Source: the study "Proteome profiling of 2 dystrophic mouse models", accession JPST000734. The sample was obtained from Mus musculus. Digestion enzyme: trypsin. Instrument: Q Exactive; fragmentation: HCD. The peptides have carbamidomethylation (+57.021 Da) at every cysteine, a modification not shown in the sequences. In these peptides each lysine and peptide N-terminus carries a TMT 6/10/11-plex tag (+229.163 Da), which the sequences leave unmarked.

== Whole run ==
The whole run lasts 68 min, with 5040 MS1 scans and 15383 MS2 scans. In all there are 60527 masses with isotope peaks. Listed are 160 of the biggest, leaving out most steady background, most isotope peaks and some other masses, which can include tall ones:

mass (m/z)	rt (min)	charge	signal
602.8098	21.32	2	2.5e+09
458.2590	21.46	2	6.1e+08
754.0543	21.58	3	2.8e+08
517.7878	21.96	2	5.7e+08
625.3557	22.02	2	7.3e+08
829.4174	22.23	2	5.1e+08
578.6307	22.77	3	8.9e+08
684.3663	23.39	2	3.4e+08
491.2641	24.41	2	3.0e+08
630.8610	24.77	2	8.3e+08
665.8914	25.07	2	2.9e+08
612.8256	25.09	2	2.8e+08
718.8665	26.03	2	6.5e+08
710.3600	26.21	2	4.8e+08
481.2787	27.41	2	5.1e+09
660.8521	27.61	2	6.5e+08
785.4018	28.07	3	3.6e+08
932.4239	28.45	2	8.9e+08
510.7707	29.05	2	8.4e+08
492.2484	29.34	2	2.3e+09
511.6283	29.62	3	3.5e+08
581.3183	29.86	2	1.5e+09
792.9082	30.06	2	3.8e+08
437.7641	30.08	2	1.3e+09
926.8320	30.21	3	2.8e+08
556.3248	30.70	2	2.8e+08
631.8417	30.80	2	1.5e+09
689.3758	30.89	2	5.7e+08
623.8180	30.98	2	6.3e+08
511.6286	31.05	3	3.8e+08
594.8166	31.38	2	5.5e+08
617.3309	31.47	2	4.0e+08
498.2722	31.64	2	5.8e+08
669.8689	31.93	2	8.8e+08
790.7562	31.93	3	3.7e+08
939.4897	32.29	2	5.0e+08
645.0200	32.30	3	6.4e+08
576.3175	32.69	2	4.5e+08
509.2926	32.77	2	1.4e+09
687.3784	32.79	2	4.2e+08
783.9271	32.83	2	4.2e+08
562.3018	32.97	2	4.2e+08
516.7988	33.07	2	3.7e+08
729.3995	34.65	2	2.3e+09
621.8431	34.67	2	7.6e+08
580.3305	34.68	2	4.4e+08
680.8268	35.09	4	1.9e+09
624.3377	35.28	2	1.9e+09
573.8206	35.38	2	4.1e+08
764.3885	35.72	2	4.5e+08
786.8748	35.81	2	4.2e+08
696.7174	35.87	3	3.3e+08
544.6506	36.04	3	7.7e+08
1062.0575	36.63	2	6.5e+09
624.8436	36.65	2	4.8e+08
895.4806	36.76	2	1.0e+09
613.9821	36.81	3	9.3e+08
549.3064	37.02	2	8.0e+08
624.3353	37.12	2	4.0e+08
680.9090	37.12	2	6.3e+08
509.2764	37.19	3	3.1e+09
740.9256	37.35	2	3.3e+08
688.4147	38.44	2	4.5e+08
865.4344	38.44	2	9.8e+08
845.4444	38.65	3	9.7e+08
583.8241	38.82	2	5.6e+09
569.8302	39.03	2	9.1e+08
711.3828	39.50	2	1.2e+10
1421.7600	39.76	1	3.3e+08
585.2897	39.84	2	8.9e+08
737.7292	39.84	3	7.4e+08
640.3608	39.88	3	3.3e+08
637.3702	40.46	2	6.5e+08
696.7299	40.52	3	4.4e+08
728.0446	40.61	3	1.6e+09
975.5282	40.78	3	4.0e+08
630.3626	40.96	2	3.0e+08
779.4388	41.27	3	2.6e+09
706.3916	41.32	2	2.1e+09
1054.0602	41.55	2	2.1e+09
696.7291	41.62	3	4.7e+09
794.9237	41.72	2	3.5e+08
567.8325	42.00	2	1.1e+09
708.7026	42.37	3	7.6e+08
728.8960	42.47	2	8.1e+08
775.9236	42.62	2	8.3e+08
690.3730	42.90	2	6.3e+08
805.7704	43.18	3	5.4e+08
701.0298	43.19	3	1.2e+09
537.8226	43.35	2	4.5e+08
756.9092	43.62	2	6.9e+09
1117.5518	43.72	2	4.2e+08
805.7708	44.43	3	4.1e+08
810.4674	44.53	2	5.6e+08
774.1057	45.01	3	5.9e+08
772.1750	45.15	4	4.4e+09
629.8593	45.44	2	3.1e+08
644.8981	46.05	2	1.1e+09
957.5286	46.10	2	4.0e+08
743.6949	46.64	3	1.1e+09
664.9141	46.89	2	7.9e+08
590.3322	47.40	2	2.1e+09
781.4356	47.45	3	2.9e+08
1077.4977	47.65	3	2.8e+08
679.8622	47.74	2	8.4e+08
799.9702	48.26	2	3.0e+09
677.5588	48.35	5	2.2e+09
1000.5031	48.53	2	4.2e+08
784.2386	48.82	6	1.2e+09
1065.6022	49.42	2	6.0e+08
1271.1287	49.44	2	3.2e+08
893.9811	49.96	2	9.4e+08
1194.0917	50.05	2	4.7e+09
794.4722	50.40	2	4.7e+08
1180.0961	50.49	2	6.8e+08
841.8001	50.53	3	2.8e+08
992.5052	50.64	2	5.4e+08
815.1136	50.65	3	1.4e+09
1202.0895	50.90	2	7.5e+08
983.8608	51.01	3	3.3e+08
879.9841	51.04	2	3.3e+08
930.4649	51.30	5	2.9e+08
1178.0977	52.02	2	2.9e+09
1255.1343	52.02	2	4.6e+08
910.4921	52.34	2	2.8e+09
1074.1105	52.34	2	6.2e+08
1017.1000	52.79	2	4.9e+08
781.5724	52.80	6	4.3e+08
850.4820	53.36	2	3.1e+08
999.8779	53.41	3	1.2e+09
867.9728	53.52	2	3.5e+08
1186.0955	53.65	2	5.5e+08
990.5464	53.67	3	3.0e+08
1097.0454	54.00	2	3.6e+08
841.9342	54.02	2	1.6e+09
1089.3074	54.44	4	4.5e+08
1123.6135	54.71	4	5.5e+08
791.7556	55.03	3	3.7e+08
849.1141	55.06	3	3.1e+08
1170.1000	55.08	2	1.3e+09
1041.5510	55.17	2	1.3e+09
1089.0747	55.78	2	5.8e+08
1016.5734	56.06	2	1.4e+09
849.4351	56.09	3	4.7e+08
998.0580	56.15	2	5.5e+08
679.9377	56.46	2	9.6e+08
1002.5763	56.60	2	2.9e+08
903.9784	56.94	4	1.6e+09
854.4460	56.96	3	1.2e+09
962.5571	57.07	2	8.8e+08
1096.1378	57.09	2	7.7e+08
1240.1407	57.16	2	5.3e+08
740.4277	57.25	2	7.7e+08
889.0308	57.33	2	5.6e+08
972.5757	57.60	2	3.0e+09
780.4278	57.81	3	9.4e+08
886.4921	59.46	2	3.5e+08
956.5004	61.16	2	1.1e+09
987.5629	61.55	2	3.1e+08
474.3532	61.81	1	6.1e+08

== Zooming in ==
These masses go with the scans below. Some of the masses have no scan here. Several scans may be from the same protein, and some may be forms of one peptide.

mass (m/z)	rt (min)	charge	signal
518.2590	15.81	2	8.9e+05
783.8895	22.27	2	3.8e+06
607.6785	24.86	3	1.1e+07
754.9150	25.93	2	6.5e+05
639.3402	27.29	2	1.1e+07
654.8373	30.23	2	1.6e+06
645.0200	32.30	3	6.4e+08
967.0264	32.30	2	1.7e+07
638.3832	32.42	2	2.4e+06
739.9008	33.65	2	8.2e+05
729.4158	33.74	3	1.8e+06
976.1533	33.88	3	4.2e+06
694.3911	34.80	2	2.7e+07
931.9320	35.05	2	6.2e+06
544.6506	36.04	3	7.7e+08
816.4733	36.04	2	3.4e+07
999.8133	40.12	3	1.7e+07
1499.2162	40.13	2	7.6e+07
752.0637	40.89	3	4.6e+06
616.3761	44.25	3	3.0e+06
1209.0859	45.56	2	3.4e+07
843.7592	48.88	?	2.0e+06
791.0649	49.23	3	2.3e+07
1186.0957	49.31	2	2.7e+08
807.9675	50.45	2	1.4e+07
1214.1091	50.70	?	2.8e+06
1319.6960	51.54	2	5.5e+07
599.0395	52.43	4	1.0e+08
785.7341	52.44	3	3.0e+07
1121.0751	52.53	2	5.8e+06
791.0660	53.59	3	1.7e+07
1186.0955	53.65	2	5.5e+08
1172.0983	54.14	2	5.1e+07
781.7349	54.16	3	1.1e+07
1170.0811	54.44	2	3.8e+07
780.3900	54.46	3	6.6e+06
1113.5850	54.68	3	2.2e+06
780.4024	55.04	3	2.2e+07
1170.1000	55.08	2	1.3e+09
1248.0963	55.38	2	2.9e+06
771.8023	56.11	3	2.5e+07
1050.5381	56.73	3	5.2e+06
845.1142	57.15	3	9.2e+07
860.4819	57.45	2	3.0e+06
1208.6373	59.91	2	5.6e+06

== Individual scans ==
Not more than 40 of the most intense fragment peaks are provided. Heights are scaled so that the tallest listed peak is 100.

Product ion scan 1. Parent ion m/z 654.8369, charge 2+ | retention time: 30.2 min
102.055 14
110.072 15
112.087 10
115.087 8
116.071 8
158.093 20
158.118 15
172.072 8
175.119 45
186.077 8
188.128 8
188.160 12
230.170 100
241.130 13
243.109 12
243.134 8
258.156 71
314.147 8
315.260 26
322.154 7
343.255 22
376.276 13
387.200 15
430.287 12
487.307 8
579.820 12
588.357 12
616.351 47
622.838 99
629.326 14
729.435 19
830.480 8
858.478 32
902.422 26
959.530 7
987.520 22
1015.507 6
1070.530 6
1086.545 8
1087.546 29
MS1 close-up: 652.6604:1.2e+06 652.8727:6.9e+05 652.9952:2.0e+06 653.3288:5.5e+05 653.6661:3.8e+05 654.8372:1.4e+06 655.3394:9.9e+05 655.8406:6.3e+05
Leading candidate: ISGELEEM(ox)R, 0.99
Peak assignments: 175.12 y(1), 322.15 y(2), 343.26 b(1), 430.29 b(2), 487.31 b(3), 616.35 b(4), 729.44 b(5), 858.48 b(6), 987.52 b(7), 158.09 y(1)-17, 258.16 y(2)-64, 387.20 y(3)-64, 629.33 y(5)-64, 902.42 y(8)-64, 315.26 a(1), 588.36 a(4), 830.48 a(6), 959.53 a(7), 622.84 precursor-64^2, 102.06 imm. E, 112.09 imm. R-17, 230.17 intact tag

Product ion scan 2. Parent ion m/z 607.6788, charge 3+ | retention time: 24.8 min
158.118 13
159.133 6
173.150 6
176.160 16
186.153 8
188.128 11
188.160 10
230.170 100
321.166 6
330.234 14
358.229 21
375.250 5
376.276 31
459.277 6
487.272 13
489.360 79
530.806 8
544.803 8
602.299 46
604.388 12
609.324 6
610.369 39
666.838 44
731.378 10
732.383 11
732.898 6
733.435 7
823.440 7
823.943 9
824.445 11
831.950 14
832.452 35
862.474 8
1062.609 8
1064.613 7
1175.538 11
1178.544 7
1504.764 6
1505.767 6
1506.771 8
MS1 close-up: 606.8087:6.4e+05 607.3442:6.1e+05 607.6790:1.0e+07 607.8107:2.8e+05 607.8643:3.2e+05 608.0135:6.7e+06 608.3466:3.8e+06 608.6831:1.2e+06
Leading candidate: QEDKEEDLK, 0.99
Peak assignments: 376.28 y(1), 489.36 y(2), 604.39 y(3), 733.44 y(4), 862.47 y(5), 610.37 y(6)^2, 358.23 b(1), 487.27 b(2), 602.30 b(3), 544.80 b(5)^2, 609.32 b(6)^2, 666.84 b(7)^2, 330.23 a(1), 459.28 a(2), 731.38 int(EDKE), 230.17 intact tag

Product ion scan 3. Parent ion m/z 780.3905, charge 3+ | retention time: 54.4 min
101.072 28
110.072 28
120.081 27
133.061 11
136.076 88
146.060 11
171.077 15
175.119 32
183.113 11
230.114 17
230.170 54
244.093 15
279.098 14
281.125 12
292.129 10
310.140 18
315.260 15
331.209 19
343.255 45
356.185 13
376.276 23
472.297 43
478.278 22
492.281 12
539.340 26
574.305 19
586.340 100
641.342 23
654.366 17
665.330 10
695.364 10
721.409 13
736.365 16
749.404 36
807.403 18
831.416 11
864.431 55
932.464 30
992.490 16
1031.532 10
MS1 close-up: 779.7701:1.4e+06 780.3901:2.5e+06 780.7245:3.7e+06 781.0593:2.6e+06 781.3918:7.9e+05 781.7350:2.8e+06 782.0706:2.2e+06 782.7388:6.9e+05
Leading candidate: IENYDQSTQVTW(kyn)YFGVR, 0.90
Peak assignments: 175.12 y(1), 331.21 y(3), 478.28 y(4), 641.34 y(5), 831.42 y(6), 932.46 y(7), 1031.53 y(8), 343.26 b(1), 472.30 b(2), 586.34 b(3), 749.40 b(4), 864.43 b(5), 992.49 b(6), 665.33 y(11)-18^2, 315.26 a(1), 721.41 a(4), 230.11 int(TQ), 244.09 int(EN), 279.10 int(YD), 292.13 int(TW(kyn)), 101.07 imm. Q, 120.08 imm. F, 136.08 imm. Y, 230.17 intact tag

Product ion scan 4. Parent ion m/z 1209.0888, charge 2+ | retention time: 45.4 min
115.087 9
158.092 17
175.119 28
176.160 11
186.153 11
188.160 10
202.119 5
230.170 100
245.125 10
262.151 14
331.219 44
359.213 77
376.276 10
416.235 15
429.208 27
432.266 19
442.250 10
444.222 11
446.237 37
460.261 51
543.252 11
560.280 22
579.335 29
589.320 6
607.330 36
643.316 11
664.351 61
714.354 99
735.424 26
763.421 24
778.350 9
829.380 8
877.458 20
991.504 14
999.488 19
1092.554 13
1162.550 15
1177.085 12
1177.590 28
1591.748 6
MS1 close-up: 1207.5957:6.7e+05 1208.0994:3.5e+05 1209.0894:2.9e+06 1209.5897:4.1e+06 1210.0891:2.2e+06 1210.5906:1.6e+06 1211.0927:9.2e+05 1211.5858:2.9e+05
Leading candidate: ETFGVNNTVYGIDAM(ox)NPSSR, 0.98
Peak assignments: 175.12 y(1), 262.15 y(2), 446.24 y(4), 560.28 y(5), 778.35 y(7), 359.21 b(1), 460.26 b(2), 607.33 b(3), 664.35 b(4), 763.42 b(5), 877.46 b(6), 991.50 b(7), 1092.55 b(8), 158.09 y(1)-17, 245.13 y(2)-17, 429.21 y(4)-17, 543.25 y(5)-17, 643.32 y(6)-64, 714.35 y(7)-64, 829.38 y(8)-64, 999.49 y(10)-64, 1162.55 y(11)-64, 442.25 b(2)-18, 589.32 b(3)-18, 331.22 a(1), 432.27 a(2), 579.34 a(3), 735.42 a(5), 1177.09 precursor-64^2, 230.17 intact tag, 1177.59 precursor-64^2 isotope

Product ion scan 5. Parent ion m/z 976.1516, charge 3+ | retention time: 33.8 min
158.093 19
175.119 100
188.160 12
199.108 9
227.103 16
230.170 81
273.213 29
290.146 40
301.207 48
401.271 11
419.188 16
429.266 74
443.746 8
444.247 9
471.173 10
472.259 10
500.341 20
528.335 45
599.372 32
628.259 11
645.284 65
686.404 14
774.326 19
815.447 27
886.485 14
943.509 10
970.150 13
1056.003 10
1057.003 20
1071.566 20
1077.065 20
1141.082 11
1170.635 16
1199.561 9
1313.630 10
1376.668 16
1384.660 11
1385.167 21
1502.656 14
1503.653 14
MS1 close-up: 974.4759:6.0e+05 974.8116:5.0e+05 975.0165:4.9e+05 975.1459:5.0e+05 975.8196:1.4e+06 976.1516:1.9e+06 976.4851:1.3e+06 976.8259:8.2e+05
Leading candidate: AQVASEAGAGVPRPSGASSLEEPEEDR picked at isotope +1, 0.99
Peak assignments: 175.12 y(1), 290.15 y(2), 419.19 y(3), 645.28 y(5), 774.33 y(6), 1502.66 y(14), 1056.00 y(21)^2, 1199.56 y(24)^2, 301.21 b(1), 429.27 b(2), 528.34 b(3), 599.37 b(4), 686.40 b(5), 815.45 b(6), 886.49 b(7), 943.51 b(8), 1071.57 b(10), 1170.64 b(11), 1141.08 b(22)^2, 158.09 y(1)-17, 628.26 y(5)-17, 273.21 a(1), 401.27 a(2), 500.34 a(3), 970.15 precursor-17^3, 199.11 int(EP-28), 227.10 int(EP), 471.17 int(PEED), 230.17 intact tag, 1503.65 y(14) isotope

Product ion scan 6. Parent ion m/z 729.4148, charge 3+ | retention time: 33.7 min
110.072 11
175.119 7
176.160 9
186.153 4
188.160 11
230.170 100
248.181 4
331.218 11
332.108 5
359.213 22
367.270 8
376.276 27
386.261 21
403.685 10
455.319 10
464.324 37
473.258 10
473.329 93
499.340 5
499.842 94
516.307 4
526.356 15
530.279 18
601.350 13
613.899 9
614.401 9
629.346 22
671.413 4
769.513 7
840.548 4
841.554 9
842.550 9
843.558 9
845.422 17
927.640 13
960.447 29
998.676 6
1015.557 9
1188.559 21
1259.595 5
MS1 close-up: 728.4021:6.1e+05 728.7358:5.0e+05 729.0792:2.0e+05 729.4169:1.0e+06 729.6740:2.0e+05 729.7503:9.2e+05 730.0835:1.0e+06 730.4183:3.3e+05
Leading candidate: ENGVTDDLDAPKPK, 0.99
Peak assignments: 376.28 y(1), 473.33 y(2), 927.64 y(4), 464.32 y(4)^2, 998.68 y(5), 499.84 y(5)^2, 613.90 y(7)^2, 671.41 y(8)^2, 359.21 b(1), 473.26 b(2), 530.28 b(3), 629.35 b(4), 845.42 b(6), 960.45 b(7), 1188.56 b(9), 1259.60 b(10), 455.32 y(2)-18, 331.22 a(1), 601.35 a(4), 332.11 int(TDD), 526.36 int(APK), 230.17 intact tag, 614.40 y(7)^2 isotope

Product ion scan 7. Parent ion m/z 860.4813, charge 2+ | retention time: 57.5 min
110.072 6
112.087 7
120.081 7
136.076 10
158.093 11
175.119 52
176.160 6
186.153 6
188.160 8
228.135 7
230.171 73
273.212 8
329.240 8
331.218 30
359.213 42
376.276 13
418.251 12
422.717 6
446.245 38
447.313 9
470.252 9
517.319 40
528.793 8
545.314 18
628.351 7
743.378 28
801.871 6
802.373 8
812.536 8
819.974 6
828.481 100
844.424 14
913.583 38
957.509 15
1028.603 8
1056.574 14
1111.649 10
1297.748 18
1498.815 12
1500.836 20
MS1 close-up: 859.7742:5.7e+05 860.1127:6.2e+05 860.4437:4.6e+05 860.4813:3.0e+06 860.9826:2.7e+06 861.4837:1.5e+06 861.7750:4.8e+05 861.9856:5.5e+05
Leading candidate: ESVM(ox)DTLVQILAR, 0.99
Peak assignments: 175.12 y(1), 812.54 y(7), 913.58 y(8), 1028.60 y(9), 359.21 b(1), 446.25 b(2), 545.31 b(3), 158.09 y(1)-17, 1111.65 y(10)-64, 1297.75 y(12)-64, 628.35 b(4)-64, 743.38 b(5)-64, 844.42 b(6)-64, 957.51 b(7)-64, 1056.57 b(8)-64, 331.22 a(1), 418.25 a(2), 517.32 a(3), 828.48 precursor-64^2, 112.09 imm. R-17, 230.17 intact tag

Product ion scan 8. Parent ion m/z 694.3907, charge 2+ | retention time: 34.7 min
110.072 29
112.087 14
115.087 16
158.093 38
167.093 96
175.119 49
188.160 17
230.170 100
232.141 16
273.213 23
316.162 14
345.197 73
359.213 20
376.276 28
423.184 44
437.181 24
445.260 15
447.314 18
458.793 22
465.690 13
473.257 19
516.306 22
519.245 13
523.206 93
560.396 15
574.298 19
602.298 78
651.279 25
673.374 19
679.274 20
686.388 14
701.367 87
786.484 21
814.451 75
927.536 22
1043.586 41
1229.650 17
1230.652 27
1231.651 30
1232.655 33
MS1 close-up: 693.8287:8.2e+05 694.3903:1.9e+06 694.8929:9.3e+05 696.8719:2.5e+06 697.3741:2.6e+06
Leading candidate: DQEVLLQTGR, 0.99
Peak assignments: 175.12 y(1), 232.14 y(2), 786.48 y(7), 1043.59 y(9), 345.20 b(1), 473.26 b(2), 602.30 b(3), 701.37 b(4), 814.45 b(5), 927.54 b(6), 158.09 y(1)-17, 316.16 y(3)-17, 445.26 a(2), 673.37 a(4), 112.09 imm. R-17, 230.17 intact tag

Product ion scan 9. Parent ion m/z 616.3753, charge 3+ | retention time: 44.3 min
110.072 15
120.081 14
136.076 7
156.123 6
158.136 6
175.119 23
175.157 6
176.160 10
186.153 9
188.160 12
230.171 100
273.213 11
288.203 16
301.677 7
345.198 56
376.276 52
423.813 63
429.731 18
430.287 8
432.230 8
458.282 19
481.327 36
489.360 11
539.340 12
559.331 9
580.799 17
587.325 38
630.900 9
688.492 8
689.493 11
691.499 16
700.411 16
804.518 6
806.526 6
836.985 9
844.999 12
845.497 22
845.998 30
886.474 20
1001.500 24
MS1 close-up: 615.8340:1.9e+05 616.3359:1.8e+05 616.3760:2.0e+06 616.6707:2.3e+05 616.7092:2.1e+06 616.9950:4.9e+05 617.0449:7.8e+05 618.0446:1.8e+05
Leading candidate: DLELADDLKK, 0.98
Peak assignments: 376.28 y(1), 423.81 y(3)^2, 481.33 y(4)^2, 630.90 y(7)^2, 345.20 b(1), 458.28 b(2), 587.33 b(3), 700.41 b(4), 886.47 b(6), 1001.50 b(7), 430.29 a(2), 559.33 a(3), 230.17 intact tag

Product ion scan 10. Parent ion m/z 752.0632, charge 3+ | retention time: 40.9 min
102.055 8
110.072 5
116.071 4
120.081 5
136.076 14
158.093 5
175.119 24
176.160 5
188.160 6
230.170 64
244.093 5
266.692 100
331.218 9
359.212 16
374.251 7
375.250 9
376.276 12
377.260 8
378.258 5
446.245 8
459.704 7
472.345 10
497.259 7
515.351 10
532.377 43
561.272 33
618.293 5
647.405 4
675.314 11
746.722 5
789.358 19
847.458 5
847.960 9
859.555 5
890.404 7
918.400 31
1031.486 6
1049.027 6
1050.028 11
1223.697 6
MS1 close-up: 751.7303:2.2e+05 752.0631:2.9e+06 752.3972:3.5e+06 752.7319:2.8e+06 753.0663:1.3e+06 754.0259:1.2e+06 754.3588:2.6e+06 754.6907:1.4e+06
Leading candidate: ESDGGNEISNYLVDKR, 0.99
Peak assignments: 175.12 y(1), 532.38 y(2), 266.69 y(2)^2, 647.41 y(3), 859.56 y(5), 1223.70 y(8), 847.46 y(13)^2, 359.21 b(1), 446.25 b(2), 561.27 b(3), 618.29 b(4), 675.31 b(5), 789.36 b(6), 918.40 b(7), 1031.49 b(8), 158.09 y(1)-17, 515.35 y(2)-17, 331.22 a(1), 890.40 a(7), 244.09 int(NE), 102.06 imm. E, 136.08 imm. Y, 230.17 intact tag, 847.96 y(13)^2 isotope

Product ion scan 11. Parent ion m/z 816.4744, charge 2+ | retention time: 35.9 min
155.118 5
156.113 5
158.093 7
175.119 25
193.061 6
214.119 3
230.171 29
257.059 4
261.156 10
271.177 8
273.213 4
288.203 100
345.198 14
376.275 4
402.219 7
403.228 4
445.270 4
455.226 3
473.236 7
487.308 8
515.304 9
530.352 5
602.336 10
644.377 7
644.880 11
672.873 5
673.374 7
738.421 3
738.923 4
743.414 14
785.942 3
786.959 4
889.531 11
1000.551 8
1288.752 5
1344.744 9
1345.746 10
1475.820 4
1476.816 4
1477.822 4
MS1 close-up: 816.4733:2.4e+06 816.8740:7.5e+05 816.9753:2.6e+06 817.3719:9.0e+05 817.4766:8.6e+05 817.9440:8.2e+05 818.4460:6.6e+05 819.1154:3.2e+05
Leading candidate: DGIIDKEDLR, 0.99
Peak assignments: 175.12 y(1), 288.20 y(2), 403.23 y(3), 889.53 y(5), 445.27 y(5)^2, 644.38 y(9)^2, 345.20 b(1), 402.22 b(2), 515.30 b(3), 743.41 b(5), 1344.74 b(8), 672.87 b(8)^2, 158.09 y(1)-17, 271.18 y(2)-17, 487.31 a(3), 602.34 int(DKE), 230.17 intact tag, 673.37 b(8)^2 isotope, 1345.75 b(8) isotope

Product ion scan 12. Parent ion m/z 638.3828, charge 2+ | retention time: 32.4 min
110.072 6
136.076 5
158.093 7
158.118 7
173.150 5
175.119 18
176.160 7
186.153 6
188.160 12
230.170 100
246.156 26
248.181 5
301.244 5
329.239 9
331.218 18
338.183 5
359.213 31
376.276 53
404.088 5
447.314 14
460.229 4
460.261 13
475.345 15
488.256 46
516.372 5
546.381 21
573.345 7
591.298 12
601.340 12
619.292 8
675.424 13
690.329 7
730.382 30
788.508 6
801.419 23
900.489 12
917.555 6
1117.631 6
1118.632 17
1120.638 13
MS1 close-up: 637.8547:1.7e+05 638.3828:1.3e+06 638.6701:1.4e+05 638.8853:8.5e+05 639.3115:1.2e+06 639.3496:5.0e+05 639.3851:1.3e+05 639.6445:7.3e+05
Leading candidate: EEIEAVK, 0.80; alternatively EELEAVK, 0.15
Peak assignments (best match): 376.28 y(1), 475.35 y(2), 546.38 y(3), 675.42 y(4), 788.51 y(5), 917.56 y(6), 359.21 b(1), 488.26 b(2), 601.34 b(3), 730.38 b(4), 801.42 b(5), 900.49 b(6), 331.22 a(1), 460.26 a(2), 573.35 a(3), 230.17 intact tag

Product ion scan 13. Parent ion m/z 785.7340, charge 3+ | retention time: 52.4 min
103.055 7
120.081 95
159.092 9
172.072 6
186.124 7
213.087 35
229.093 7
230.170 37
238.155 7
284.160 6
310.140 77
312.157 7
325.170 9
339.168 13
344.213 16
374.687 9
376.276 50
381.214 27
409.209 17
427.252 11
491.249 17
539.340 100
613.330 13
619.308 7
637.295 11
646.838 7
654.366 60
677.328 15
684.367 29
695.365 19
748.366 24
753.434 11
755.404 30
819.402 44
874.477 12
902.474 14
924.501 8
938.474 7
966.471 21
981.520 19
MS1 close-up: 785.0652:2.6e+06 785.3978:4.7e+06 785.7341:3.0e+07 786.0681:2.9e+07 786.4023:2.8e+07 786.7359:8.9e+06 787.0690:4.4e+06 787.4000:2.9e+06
Leading candidate: NM(ox)WAAFPPDVGGNVDYK, 0.99
Peak assignments: 376.28 y(1), 539.34 y(2), 654.37 y(3), 753.43 y(4), 924.50 y(6), 981.52 y(7), 646.84 y(10)^2, 695.37 y(11)^2, 344.21 b(1), 491.25 b(2), 677.33 b(3), 748.37 b(4), 819.40 b(5), 966.47 b(6), 427.25 b(2)-64, 613.33 b(3)-64, 684.37 b(4)-64, 755.40 b(5)-64, 902.47 b(6)-64, 938.47 a(6), 172.07 int(GN), 213.09 int(PD), 229.09 int(GGN), 310.14 int(PPD), 312.16 int(PDV), 409.21 int(PPDV), 120.08 imm. F, 159.09 imm. W, 230.17 intact tag

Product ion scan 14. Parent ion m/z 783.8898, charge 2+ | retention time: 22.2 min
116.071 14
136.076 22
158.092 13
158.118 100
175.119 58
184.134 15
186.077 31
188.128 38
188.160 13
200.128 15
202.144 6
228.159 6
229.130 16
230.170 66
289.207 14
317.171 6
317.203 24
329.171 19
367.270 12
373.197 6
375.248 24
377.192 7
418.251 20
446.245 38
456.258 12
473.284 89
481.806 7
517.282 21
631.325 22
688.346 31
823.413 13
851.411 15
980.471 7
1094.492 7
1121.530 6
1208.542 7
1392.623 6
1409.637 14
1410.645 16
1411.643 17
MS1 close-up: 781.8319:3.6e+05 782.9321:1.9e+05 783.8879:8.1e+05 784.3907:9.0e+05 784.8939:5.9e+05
Leading candidate: SEANGYQDNIAR, 0.99
Peak assignments: 175.12 y(1), 473.28 y(4), 1121.53 y(10), 317.20 b(1), 446.25 b(2), 517.28 b(3), 631.33 b(4), 688.35 b(5), 851.41 b(6), 1094.49 b(8), 1208.54 b(9), 158.09 y(1)-17, 229.13 y(2)-17, 456.26 y(4)-17, 289.21 a(1), 418.25 a(2), 823.41 a(6), 136.08 imm. Y, 230.17 intact tag

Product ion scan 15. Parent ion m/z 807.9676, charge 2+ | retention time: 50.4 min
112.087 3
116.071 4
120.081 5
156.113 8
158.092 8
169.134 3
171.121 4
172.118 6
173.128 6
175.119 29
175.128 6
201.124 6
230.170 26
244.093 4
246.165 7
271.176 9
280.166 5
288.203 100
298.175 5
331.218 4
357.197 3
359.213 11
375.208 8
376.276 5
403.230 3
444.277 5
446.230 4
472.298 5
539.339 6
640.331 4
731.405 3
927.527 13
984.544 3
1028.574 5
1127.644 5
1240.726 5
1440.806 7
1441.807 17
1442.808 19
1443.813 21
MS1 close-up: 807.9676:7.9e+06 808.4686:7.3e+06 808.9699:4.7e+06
Leading candidate: no confident match

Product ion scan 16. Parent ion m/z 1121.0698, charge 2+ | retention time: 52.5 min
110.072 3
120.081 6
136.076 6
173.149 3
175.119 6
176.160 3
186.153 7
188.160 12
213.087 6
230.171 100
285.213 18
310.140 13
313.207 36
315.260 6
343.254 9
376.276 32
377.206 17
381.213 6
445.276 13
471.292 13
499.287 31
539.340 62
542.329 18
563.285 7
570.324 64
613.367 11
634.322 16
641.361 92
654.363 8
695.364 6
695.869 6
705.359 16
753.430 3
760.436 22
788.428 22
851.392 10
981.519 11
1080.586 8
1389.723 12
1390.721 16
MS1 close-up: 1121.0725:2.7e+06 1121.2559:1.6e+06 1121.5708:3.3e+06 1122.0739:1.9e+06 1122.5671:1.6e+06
Against scan 13, the neutral mass is about 114.06 Da lighter. Shared peaks include that scan's y(1), y(2), y(3), y(4), y(7) and y(11)^2. Moved by the same mass: scan 13's b(3) to 563.29 (b(2) here), b(4) to 634.32 (b(3) here), b(5) to 705.36 (b(4) here).
Leading candidate: M(ox)WAAFPPDVGGNVDYK, 0.90
Peak assignments: 376.28 y(1), 539.34 y(2), 654.36 y(3), 753.43 y(4), 981.52 y(7), 1080.59 y(8), 1389.72 y(11), 695.36 y(11)^2, 377.21 b(1), 563.29 b(2), 634.32 b(3), 705.36 b(4), 499.29 b(2)-64, 570.32 b(3)-64, 641.36 b(4)-64, 788.43 b(5)-64, 310.14 int(PPD), 120.08 imm. F, 136.08 imm. Y, 230.17 intact tag, 695.87 y(11)^2 isotope, 1390.72 y(11) isotope

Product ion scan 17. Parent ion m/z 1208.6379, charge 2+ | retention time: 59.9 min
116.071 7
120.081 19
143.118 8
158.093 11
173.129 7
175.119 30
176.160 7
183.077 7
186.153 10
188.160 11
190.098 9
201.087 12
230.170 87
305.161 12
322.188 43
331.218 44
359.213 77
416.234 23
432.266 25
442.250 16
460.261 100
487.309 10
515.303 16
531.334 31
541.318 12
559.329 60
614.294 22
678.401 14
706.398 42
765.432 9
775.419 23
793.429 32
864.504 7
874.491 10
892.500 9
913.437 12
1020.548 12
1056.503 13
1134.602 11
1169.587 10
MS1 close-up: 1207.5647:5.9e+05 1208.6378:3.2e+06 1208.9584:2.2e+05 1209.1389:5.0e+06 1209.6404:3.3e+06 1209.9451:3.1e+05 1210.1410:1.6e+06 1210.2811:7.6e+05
Leading candidate: ETVFSVQNLIE(me)GLEYEFR, 0.80; alternatively ETVFSVQNLIEGLE(me)YEFR, 0.10
Peak assignments (best match): 175.12 y(1), 322.19 y(2), 614.29 y(4), 913.44 y(7), 1056.50 y(8), 1169.59 y(9), 359.21 b(1), 460.26 b(2), 559.33 b(3), 706.40 b(4), 793.43 b(5), 892.50 b(6), 1020.55 b(7), 1134.60 b(8), 158.09 y(1)-17, 305.16 y(2)-17, 442.25 b(2)-18, 541.32 b(3)-18, 775.42 b(5)-18, 874.49 b(6)-18, 331.22 a(1), 432.27 a(2), 531.33 a(3), 678.40 a(4), 765.43 a(5), 864.50 a(6), 183.08 int(E(me)G-18), 201.09 int(E(me)G), 120.08 imm. F, 230.17 intact tag

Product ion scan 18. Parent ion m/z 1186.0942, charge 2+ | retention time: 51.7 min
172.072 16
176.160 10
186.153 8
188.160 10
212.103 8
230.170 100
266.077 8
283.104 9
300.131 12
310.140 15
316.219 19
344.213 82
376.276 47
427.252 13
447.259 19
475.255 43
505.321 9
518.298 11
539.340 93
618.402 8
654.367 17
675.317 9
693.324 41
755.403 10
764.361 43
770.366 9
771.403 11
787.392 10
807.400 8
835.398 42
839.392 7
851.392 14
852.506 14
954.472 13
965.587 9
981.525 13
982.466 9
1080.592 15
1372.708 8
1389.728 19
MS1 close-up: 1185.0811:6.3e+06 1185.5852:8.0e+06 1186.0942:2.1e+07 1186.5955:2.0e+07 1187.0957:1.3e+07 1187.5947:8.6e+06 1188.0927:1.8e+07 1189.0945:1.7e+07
Relative to scan 13, this peptide measures about 15.99 Da heavier. Recurring here: scan 13's b(1), y(1), y(2), y(3) and y(7). Moved by the same mass: scan 13's b(3) to 693.32, b(4) to 764.36, b(5) to 835.40, b(6) to 982.47.
Leading candidate: NMW(diox)AAFPPDVGGNVDYK, 0.90
Peak assignments: 376.28 y(1), 539.34 y(2), 654.37 y(3), 981.53 y(7), 1080.59 y(8), 1389.73 y(11), 344.21 b(1), 475.26 b(2), 693.32 b(3), 764.36 b(4), 835.40 b(5), 982.47 b(6), 1372.71 y(11)-17, 675.32 b(3)-18, 316.22 a(1), 447.26 a(2), 807.40 a(5), 954.47 a(6), 172.07 int(GN), 310.14 int(PPD), 230.17 intact tag

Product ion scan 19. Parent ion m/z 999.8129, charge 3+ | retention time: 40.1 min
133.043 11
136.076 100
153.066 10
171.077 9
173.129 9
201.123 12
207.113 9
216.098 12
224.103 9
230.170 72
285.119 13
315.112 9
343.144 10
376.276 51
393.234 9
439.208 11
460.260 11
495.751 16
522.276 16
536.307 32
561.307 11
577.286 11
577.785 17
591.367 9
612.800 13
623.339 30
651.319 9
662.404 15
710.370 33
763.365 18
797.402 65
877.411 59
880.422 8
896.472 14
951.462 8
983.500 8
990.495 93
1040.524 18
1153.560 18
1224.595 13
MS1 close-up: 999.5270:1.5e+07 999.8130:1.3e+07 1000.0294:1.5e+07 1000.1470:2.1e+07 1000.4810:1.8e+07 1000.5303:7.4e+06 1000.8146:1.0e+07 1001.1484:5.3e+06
Leading candidate: TETSDGGLYACTVTNSAGSVSSSCK, 0.99
Peak assignments: 376.28 y(1), 536.31 y(2), 623.34 y(3), 710.37 y(4), 797.40 y(5), 896.47 y(6), 983.50 y(7), 1040.52 y(8), 460.26 b(2), 561.31 b(3), 763.37 b(5), 877.41 b(7), 990.50 b(8), 1153.56 b(9), 1224.60 b(10), 173.13 int(TV-28), 201.12 int(TV), 216.10 int(TN), 133.04 imm. C(cam), 136.08 imm. Y, 230.17 intact tag

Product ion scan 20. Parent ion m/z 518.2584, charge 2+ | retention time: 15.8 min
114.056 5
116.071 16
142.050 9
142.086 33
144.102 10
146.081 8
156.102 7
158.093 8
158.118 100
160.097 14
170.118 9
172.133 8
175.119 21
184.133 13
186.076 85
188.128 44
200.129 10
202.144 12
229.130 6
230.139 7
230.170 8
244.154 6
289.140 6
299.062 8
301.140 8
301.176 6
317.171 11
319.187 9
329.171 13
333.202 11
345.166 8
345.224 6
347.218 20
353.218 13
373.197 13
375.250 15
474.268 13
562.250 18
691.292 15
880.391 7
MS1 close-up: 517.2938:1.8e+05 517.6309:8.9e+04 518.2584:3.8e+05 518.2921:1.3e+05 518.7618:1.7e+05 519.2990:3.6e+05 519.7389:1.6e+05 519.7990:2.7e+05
Leading candidate: CGDEVAR, 0.90
Peak assignments: 175.12 y(1), 345.22 y(3), 474.27 y(4), 562.25 b(3), 691.29 b(4), 158.09 y(1)-17, 229.13 y(2)-17, 230.17 intact tag

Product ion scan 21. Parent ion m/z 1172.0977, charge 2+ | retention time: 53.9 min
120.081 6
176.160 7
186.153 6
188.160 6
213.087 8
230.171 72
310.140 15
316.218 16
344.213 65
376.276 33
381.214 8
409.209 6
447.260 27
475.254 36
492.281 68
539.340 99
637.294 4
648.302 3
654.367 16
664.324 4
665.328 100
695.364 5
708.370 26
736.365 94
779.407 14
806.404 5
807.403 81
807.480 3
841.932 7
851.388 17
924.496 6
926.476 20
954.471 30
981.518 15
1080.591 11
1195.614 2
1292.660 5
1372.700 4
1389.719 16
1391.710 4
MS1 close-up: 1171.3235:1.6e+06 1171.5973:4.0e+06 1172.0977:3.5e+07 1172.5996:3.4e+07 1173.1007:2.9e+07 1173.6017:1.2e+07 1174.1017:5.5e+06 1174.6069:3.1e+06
Against scan 13, the neutral mass is about 12.00 Da lighter. Shared peaks include that scan's b(1), y(1), y(2), y(3), y(6), y(7) and y(11)^2. Moved by the same mass: scan 13's b(3) to 665.33, b(4) to 736.37, b(5) to 807.40, b(6) to 954.47.
Leading candidate: NMW(kyn)AAFPPDVGGNVDYK, 0.90
Peak assignments: 376.28 y(1), 539.34 y(2), 654.37 y(3), 924.50 y(6), 981.52 y(7), 1080.59 y(8), 1195.61 y(9), 1292.66 y(10), 1389.72 y(11), 695.36 y(11)^2, 344.21 b(1), 475.25 b(2), 665.33 b(3), 736.37 b(4), 807.40 b(5), 954.47 b(6), 1372.70 y(11)-17, 648.30 b(3)-17, 316.22 a(1), 447.26 a(2), 708.37 a(4), 779.41 a(5), 926.48 a(6), 213.09 int(PD), 310.14 int(PPD), 409.21 int(PPDV), 120.08 imm. F, 230.17 intact tag

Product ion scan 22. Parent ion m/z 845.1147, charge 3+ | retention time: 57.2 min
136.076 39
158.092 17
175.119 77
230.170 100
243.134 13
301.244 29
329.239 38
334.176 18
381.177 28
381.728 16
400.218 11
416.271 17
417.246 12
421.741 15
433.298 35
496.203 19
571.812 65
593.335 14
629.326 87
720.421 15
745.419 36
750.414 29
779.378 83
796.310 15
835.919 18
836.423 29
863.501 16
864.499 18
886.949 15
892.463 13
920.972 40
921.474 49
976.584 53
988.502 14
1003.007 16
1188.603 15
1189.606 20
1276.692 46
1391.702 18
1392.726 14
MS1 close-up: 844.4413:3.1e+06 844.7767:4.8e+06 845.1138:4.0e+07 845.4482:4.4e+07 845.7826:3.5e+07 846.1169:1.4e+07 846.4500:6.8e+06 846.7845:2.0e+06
Leading candidate: VSW(kyn)RPPADDGGADILGYILER, 0.85
Peak assignments: 175.12 y(1), 417.25 y(3), 750.41 y(6), 863.50 y(7), 976.58 y(8), 1276.69 y(12), 329.24 b(1), 416.27 b(2), 381.73 b(4)^2, 571.81 b(8)^2, 629.33 b(9)^2, 779.38 b(13)^2, 835.92 b(14)^2, 892.46 b(15)^2, 920.97 b(16)^2, 158.09 y(1)-17, 400.22 y(3)-17, 745.42 b(4)-17, 421.74 b(5)-17^2, 301.24 a(1), 243.13 int(LE), 334.18 int(LGY), 381.18 int(PPAD), 496.20 int(PPADD), 136.08 imm. Y, 230.17 intact tag, 836.42 b(14)^2 isotope, 921.47 b(16)^2 isotope

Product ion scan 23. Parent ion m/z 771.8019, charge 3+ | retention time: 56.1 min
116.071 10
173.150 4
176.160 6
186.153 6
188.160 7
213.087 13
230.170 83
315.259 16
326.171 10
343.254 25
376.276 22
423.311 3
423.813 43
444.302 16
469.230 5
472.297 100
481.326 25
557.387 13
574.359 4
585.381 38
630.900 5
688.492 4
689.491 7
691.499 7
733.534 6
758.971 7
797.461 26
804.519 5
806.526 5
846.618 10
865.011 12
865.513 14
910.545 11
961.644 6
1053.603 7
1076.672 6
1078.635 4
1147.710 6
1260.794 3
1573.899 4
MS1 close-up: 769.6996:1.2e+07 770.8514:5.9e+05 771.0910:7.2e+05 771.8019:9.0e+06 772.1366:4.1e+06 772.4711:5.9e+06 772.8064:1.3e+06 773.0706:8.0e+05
Relative to scan 9, this peptide measures about 466.28 Da heavier. Recurring here: that scan's y(1), y(3)^2, y(4)^2 and y(7)^2. Moved by the same mass: scan 9's b(3) to 1053.60 (b(7) here).
Leading candidate: LEIPDLE(me)LADDLKK, 0.90
Peak assignments: 376.28 y(1), 733.53 y(2), 846.62 y(3), 423.81 y(3)^2, 961.64 y(4), 481.33 y(4)^2, 1076.67 y(5), 1147.71 y(6), 574.36 y(6)^2, 1260.79 y(7), 630.90 y(7)^2, 758.97 y(9)^2, 865.01 y(11)^2, 343.25 b(1), 472.30 b(2), 585.38 b(3), 797.46 b(5), 910.55 b(6), 1053.60 b(7), 315.26 a(1), 444.30 a(2), 557.39 a(3), 213.09 int(PD), 326.17 int(IPD), 469.23 int(PDLE(me)), 230.17 intact tag, 865.51 y(11)^2 isotope

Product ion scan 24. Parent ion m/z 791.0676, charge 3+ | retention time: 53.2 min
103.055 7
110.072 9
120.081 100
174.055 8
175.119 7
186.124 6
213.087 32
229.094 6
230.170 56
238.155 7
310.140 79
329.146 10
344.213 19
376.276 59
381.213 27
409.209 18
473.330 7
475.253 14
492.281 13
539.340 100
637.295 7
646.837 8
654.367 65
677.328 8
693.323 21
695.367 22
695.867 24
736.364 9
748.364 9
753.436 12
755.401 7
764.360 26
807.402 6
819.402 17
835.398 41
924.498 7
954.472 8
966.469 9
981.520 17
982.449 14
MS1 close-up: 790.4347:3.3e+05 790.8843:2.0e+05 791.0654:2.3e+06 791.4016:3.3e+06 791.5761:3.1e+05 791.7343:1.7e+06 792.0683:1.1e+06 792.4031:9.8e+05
The same neutral mass as scan 18, at another charge, but 2 min later. Recurring here: scan 18's b(2), b(3), b(4), b(5), y(1), y(2), y(3) and y(7).
Leading candidate: NMW(diox)AAFPPDVGGNVDYK, 0.90
Peak assignments: 376.28 y(1), 539.34 y(2), 654.37 y(3), 753.44 y(4), 924.50 y(6), 981.52 y(7), 646.84 y(10)^2, 695.37 y(11)^2, 344.21 b(1), 475.25 b(2), 693.32 b(3), 764.36 b(4), 835.40 b(5), 736.36 a(4), 807.40 a(5), 213.09 int(PD), 229.09 int(GGN), 310.14 int(PPD), 329.15 int(NVD), 409.21 int(PPDV), 120.08 imm. F, 230.17 intact tag, 695.87 y(11)^2 isotope

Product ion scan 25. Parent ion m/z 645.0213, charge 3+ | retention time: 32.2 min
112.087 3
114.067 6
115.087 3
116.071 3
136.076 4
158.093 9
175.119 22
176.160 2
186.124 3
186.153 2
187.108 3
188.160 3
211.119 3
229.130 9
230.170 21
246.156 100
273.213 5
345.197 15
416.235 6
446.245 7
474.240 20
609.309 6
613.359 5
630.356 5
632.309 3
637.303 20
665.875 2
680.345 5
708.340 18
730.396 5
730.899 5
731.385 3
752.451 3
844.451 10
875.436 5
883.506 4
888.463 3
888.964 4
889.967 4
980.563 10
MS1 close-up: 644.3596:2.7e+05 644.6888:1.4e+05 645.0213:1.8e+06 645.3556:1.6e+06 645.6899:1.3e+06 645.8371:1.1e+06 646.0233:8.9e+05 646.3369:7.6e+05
Leading candidate: DEYAPPKAELDAR, 0.99
Peak assignments: 175.12 y(1), 246.16 y(2), 613.36 y(9)^2, 345.20 b(1), 474.24 b(2), 637.30 b(3), 708.34 b(4), 630.36 b(7)^2, 665.88 b(8)^2, 730.40 b(9)^2, 844.45 b(11)^2, 158.09 y(1)-17, 229.13 y(2)-17, 446.25 a(2), 609.31 a(3), 680.35 a(4), 752.45 int(PPKAE), 883.51 int(PKAELD), 112.09 imm. R-17, 136.08 imm. Y, 230.17 intact tag, 730.90 b(9)^2 isotope

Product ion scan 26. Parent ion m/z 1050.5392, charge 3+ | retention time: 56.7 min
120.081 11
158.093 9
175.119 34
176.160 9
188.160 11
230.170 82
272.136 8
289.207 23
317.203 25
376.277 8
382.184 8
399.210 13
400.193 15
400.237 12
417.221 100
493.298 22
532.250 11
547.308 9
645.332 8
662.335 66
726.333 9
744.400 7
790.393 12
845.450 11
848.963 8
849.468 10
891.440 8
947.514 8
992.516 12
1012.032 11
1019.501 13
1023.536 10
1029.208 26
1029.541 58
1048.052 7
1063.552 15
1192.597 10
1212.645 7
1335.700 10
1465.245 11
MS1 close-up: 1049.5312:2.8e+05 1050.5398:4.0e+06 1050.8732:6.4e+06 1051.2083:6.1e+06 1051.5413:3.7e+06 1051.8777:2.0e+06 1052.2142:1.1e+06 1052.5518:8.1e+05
Leading candidate: SM(ox)FDQTQIQEFKEAFTVIDQNR, 0.99
Peak assignments: 175.12 y(1), 417.22 y(3), 532.25 y(4), 645.33 y(5), 744.40 y(6), 845.45 y(7), 992.52 y(8), 1063.55 y(9), 1192.60 y(10), 848.96 y(12)^2, 1212.65 y(18)^2, 317.20 b(1), 726.33 b(4), 158.09 y(1)-17, 272.14 y(2)-17, 399.21 y(3)-18, 400.19 y(3)-17, 400.24 b(2)-64, 547.31 b(3)-64, 662.34 b(4)-64, 790.39 b(5)-64, 891.44 b(6)-64, 1019.50 b(7)-64, 289.21 a(1), 1029.21 precursor-64^3, 120.08 imm. F, 230.17 intact tag, 849.47 y(12)^2 isotope, 1029.54 precursor-64^3 isotope

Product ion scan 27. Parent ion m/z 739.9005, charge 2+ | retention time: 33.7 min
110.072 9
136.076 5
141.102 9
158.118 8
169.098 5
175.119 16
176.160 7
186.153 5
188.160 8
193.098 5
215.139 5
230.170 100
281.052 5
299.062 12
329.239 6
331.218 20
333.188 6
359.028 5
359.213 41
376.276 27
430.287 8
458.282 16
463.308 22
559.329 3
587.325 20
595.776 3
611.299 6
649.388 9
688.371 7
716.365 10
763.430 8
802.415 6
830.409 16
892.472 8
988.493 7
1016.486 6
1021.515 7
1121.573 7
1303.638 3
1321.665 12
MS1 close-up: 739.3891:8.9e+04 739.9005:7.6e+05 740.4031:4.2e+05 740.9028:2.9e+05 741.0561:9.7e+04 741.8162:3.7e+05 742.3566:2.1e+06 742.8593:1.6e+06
Leading candidate: EVEENWSK, 0.99
Peak assignments: 376.28 y(1), 463.31 y(2), 649.39 y(3), 763.43 y(4), 892.47 y(5), 1021.52 y(6), 359.21 b(1), 458.28 b(2), 587.33 b(3), 716.37 b(4), 830.41 b(5), 1016.49 b(6), 331.22 a(1), 430.29 a(2), 559.33 a(3), 688.37 a(4), 802.42 a(5), 988.49 a(6), 230.17 intact tag

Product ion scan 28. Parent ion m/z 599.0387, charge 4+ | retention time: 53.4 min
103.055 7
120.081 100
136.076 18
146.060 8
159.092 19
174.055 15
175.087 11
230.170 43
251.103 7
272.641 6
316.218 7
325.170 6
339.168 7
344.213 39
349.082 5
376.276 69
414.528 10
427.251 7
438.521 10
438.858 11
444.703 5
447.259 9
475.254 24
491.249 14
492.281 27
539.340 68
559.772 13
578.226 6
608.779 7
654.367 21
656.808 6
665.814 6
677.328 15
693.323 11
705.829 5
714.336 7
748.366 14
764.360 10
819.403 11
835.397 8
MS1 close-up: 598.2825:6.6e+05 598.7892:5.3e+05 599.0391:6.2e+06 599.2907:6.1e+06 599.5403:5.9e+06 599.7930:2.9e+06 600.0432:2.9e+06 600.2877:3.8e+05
Relative to scan 13, the neutral mass is about 37.95 Da heavier. The peaks in common include that scan's b(1), b(2), b(3), b(4), b(5), y(1), y(2) and y(3). Moved by the same mass, divided by the ion's charge: that scan's y(10)^2 to 665.81, y(11)^2 to 714.34.
Leading candidate: NM(ox)WAAFPPDVGGNVDYK with a calcium ion in place of two protons (+37.947 Da) (unlocalised), 0.50; alternatively NMW(ox)AAFPPDVGGNVDYK + a calcium ion in place of two protons (+37.947 Da) (site open), 0.40
Peak assignments (best match): 376.28 y(1), 539.34 y(2), 654.37 y(3), 665.81 y(10)^2, 714.34 y(11)^2, 344.21 b(1), 491.25 b(2), 677.33 b(3), 748.37 b(4), 819.40 b(5), 656.81 y(10)-18^2, 705.83 y(11)-17^2, 427.25 b(2)-64, 316.22 a(1), 120.08 imm. F, 136.08 imm. Y, 159.09 imm. W, 230.17 intact tag

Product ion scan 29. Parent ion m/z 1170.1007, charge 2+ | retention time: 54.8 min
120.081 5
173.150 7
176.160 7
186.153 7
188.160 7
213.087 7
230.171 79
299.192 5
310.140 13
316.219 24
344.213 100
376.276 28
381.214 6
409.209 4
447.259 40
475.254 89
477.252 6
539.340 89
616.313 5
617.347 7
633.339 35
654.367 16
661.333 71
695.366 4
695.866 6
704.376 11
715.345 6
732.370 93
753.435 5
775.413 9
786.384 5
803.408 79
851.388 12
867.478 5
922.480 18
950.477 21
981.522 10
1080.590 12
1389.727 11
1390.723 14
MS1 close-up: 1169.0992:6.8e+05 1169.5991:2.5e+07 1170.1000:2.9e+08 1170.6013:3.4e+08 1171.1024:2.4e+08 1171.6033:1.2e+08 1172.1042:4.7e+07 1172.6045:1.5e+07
Relative to scan 21, this peptide measures about 3.99 Da lighter. Recurring here: scan 21's b(2), y(1), y(2), y(3), y(7), y(8), y(11) and y(11)^2. Shifted by that mass: scan 21's b(3) to 661.33, b(4) to 732.37, b(5) to 803.41, b(6) to 950.48.
Leading candidate: NMWAAFPPDVGGNVDYK, 0.99
Peak assignments: 376.28 y(1), 539.34 y(2), 654.37 y(3), 753.44 y(4), 867.48 y(5), 981.52 y(7), 1080.59 y(8), 1389.73 y(11), 695.37 y(11)^2, 344.21 b(1), 475.25 b(2), 661.33 b(3), 732.37 b(4), 803.41 b(5), 950.48 b(6), 715.35 b(4)-17, 786.38 b(5)-17, 316.22 a(1), 447.26 a(2), 633.34 a(3), 704.38 a(4), 775.41 a(5), 922.48 a(6), 213.09 int(PD), 310.14 int(PPD), 409.21 int(PPDV), 120.08 imm. F, 230.17 intact tag, 695.87 y(11)^2 isotope, 1390.72 y(11) isotope

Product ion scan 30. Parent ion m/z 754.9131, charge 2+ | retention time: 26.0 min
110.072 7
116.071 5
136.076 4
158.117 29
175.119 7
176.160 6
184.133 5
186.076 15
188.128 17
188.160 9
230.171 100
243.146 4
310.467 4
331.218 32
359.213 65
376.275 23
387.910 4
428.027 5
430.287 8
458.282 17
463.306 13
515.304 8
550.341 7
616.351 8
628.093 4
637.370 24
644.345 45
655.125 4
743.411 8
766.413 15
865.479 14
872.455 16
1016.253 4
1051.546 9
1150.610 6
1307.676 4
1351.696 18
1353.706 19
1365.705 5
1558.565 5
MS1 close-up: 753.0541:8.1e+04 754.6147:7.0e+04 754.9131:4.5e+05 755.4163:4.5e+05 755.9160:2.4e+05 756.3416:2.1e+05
Leading candidate: EVGEVESSSK, 0.99
Peak assignments: 376.28 y(1), 463.31 y(2), 550.34 y(3), 637.37 y(4), 766.41 y(5), 865.48 y(6), 1051.55 y(8), 1150.61 y(9), 359.21 b(1), 458.28 b(2), 515.30 b(3), 644.35 b(4), 743.41 b(5), 872.46 b(6), 331.22 a(1), 430.29 a(2), 616.35 a(4), 230.17 intact tag

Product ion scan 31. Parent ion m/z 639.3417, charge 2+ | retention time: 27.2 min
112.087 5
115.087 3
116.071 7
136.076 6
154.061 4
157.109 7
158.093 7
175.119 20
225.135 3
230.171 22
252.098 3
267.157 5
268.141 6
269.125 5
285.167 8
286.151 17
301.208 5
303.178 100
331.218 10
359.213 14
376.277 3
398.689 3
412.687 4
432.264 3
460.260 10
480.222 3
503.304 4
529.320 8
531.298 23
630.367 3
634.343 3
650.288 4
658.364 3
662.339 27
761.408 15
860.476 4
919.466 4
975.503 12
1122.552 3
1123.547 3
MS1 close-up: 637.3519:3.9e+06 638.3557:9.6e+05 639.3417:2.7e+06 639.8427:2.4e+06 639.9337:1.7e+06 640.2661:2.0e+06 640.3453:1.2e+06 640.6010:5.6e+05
Leading candidate: ETAMVVDQR, 0.99
Peak assignments: 175.12 y(1), 303.18 y(2), 919.47 y(8), 359.21 b(1), 460.26 b(2), 531.30 b(3), 662.34 b(4), 761.41 b(5), 860.48 b(6), 975.50 b(7), 157.11 y(1)-18, 158.09 y(1)-17, 285.17 y(2)-18, 286.15 y(2)-17, 331.22 a(1), 432.26 a(2), 503.30 a(3), 634.34 a(4), 112.09 imm. R-17, 230.17 intact tag

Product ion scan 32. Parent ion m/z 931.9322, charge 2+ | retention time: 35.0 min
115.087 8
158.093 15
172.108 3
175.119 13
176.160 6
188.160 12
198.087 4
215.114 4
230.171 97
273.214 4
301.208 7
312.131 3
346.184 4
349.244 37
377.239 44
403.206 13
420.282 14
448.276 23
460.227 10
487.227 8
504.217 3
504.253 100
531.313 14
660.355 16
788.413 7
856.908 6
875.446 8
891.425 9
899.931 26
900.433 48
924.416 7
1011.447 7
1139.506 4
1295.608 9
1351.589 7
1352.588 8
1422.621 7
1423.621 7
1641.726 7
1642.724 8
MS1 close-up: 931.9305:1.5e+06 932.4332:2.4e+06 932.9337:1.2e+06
Leading candidate: FAM(ox)EQSFSADTGGGGR, 0.99
Peak assignments: 175.12 y(1), 346.18 y(4), 403.21 y(5), 504.25 y(6), 924.42 y(10), 1011.45 y(11), 1139.51 y(12), 377.24 b(1), 448.28 b(2), 158.09 y(1)-17, 215.11 y(2)-17, 487.23 y(6)-17, 1351.59 y(14)-64, 1422.62 y(15)-64, 531.31 b(3)-64, 660.36 b(4)-64, 788.41 b(5)-64, 875.45 b(6)-64, 1295.61 b(10)-64, 349.24 a(1), 420.28 a(2), 899.93 precursor-64^2, 230.17 intact tag, 900.43 precursor-64^2 isotope, 1352.59 y(14)-64 isotope, 1423.62 y(15)-64 isotope

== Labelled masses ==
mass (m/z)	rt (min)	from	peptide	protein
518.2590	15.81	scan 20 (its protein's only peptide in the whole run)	CGDEVAR	Phka1 (rests on one peptide)
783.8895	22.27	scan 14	SEANGYQDNIAR	Des
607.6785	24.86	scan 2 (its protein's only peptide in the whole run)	QEDKEEDLK	Eif2b3 (rests on one peptide)
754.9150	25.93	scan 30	EVGEVESSSK	Ttn
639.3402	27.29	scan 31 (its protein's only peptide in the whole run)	ETAMVVDQR	Dglucy (rests on one peptide)
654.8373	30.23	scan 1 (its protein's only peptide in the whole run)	ISGELEEM(ox)R	Syne3 (rests on one peptide)
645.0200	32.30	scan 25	DEYAPPKAELDAR	Ttn
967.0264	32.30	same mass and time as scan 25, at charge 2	DEYAPPKAELDAR	Ttn
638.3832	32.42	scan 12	EEIEAVK (I or L uncertain)	Gda (or a close relative)
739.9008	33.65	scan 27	EVEENWSK	Ubr4
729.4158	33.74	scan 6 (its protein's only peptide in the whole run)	ENGVTDDLDAPKPK	Ddx50 (rests on one peptide)
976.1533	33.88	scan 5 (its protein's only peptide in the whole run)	AQVASEAGAGVPRPSGASSLEEPEEDR picked at isotope +1	Ehbp1l1 (rests on one peptide)
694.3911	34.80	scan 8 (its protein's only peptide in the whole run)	DQEVLLQTGR	Rap1gds1 (rests on one peptide)
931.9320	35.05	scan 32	FAM(ox)EQSFSADTGGGGR	Ubr4
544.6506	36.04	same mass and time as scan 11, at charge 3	DGIIDKEDLR	Myl11
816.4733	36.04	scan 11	DGIIDKEDLR	Myl11
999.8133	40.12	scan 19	TETSDGGLYACTVTNSAGSVSSSCK	Ttn
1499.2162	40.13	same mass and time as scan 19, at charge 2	TETSDGGLYACTVTNSAGSVSSSCK	Ttn
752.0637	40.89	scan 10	ESDGGNEISNYLVDKR	Ttn
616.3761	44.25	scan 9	DLELADDLKK	Ttn
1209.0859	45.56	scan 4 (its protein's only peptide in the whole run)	ETFGVNNTVYGIDAM(ox)NPSSR	Eif3j1 (or a close relative) (rests on one peptide)
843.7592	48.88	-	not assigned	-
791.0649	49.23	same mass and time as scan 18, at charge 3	NMW(diox)AAFPPDVGGNVDYK	Myl11
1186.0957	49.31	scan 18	NMW(diox)AAFPPDVGGNVDYK	Myl11
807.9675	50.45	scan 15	not assigned	-
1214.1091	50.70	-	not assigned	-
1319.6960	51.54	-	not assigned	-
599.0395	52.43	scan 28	NM(ox)WAAFPPDVGGNVDYK + a calcium ion in place of two protons (+37.947 Da) (site open) (site uncertain)	Myl11
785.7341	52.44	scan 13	NM(ox)WAAFPPDVGGNVDYK	Myl11
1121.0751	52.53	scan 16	M(ox)WAAFPPDVGGNVDYK	Myl11
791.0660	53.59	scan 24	NMW(diox)AAFPPDVGGNVDYK	Myl11
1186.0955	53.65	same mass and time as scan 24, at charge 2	NMW(diox)AAFPPDVGGNVDYK	Myl11
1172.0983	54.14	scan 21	NMW(kyn)AAFPPDVGGNVDYK	Myl11
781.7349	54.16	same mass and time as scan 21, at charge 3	NMW(kyn)AAFPPDVGGNVDYK	Myl11
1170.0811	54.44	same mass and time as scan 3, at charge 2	IENYDQSTQVTW(kyn)YFGVR	Ttn
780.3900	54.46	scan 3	IENYDQSTQVTW(kyn)YFGVR	Ttn
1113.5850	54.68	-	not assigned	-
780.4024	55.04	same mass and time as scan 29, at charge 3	NMWAAFPPDVGGNVDYK	Myl11
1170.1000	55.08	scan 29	NMWAAFPPDVGGNVDYK	Myl11
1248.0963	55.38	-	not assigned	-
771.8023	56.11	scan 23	LEIPDLE(me)LADDLKK	Ttn
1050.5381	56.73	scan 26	SM(ox)FDQTQIQEFKEAFTVIDQNR	Myl11
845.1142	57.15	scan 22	VSW(kyn)RPPADDGGADILGYILER	Ttn
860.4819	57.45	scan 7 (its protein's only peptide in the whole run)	ESVM(ox)DTLVQILAR	Dnase1l1 (rests on one peptide)
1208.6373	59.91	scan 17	ETVFSVQNLIE(me)GLEYEFR (site uncertain)	Ttn

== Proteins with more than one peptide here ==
- Scans 3, 9, 10, 17, 19, 22, 23, 25 and 30: 9 peptides of Titin (Ttn, A2ASS6). These scans cover residues 30828-30840, 31053-31068, 31230-31243, 32036-32056, 32399-32408, 32670-32687, 33380-33396 and 34703-34727 of its 35213 residues.
- Scans 11, 13, 16, 18, 21, 24, 26, 28 and 29: 4 peptides of Myosin regulatory light chain 11 (Myl11, P97457). These scans cover residues 20-51 and 138-154 of its 169 residues.
- Scans 27 and 32: 2 peptides of E3 ubiquitin-protein ligase UBR4 (Ubr4, A2AN08). These scans cover residues 913-920 and 4965-4980 of its 5180 residues.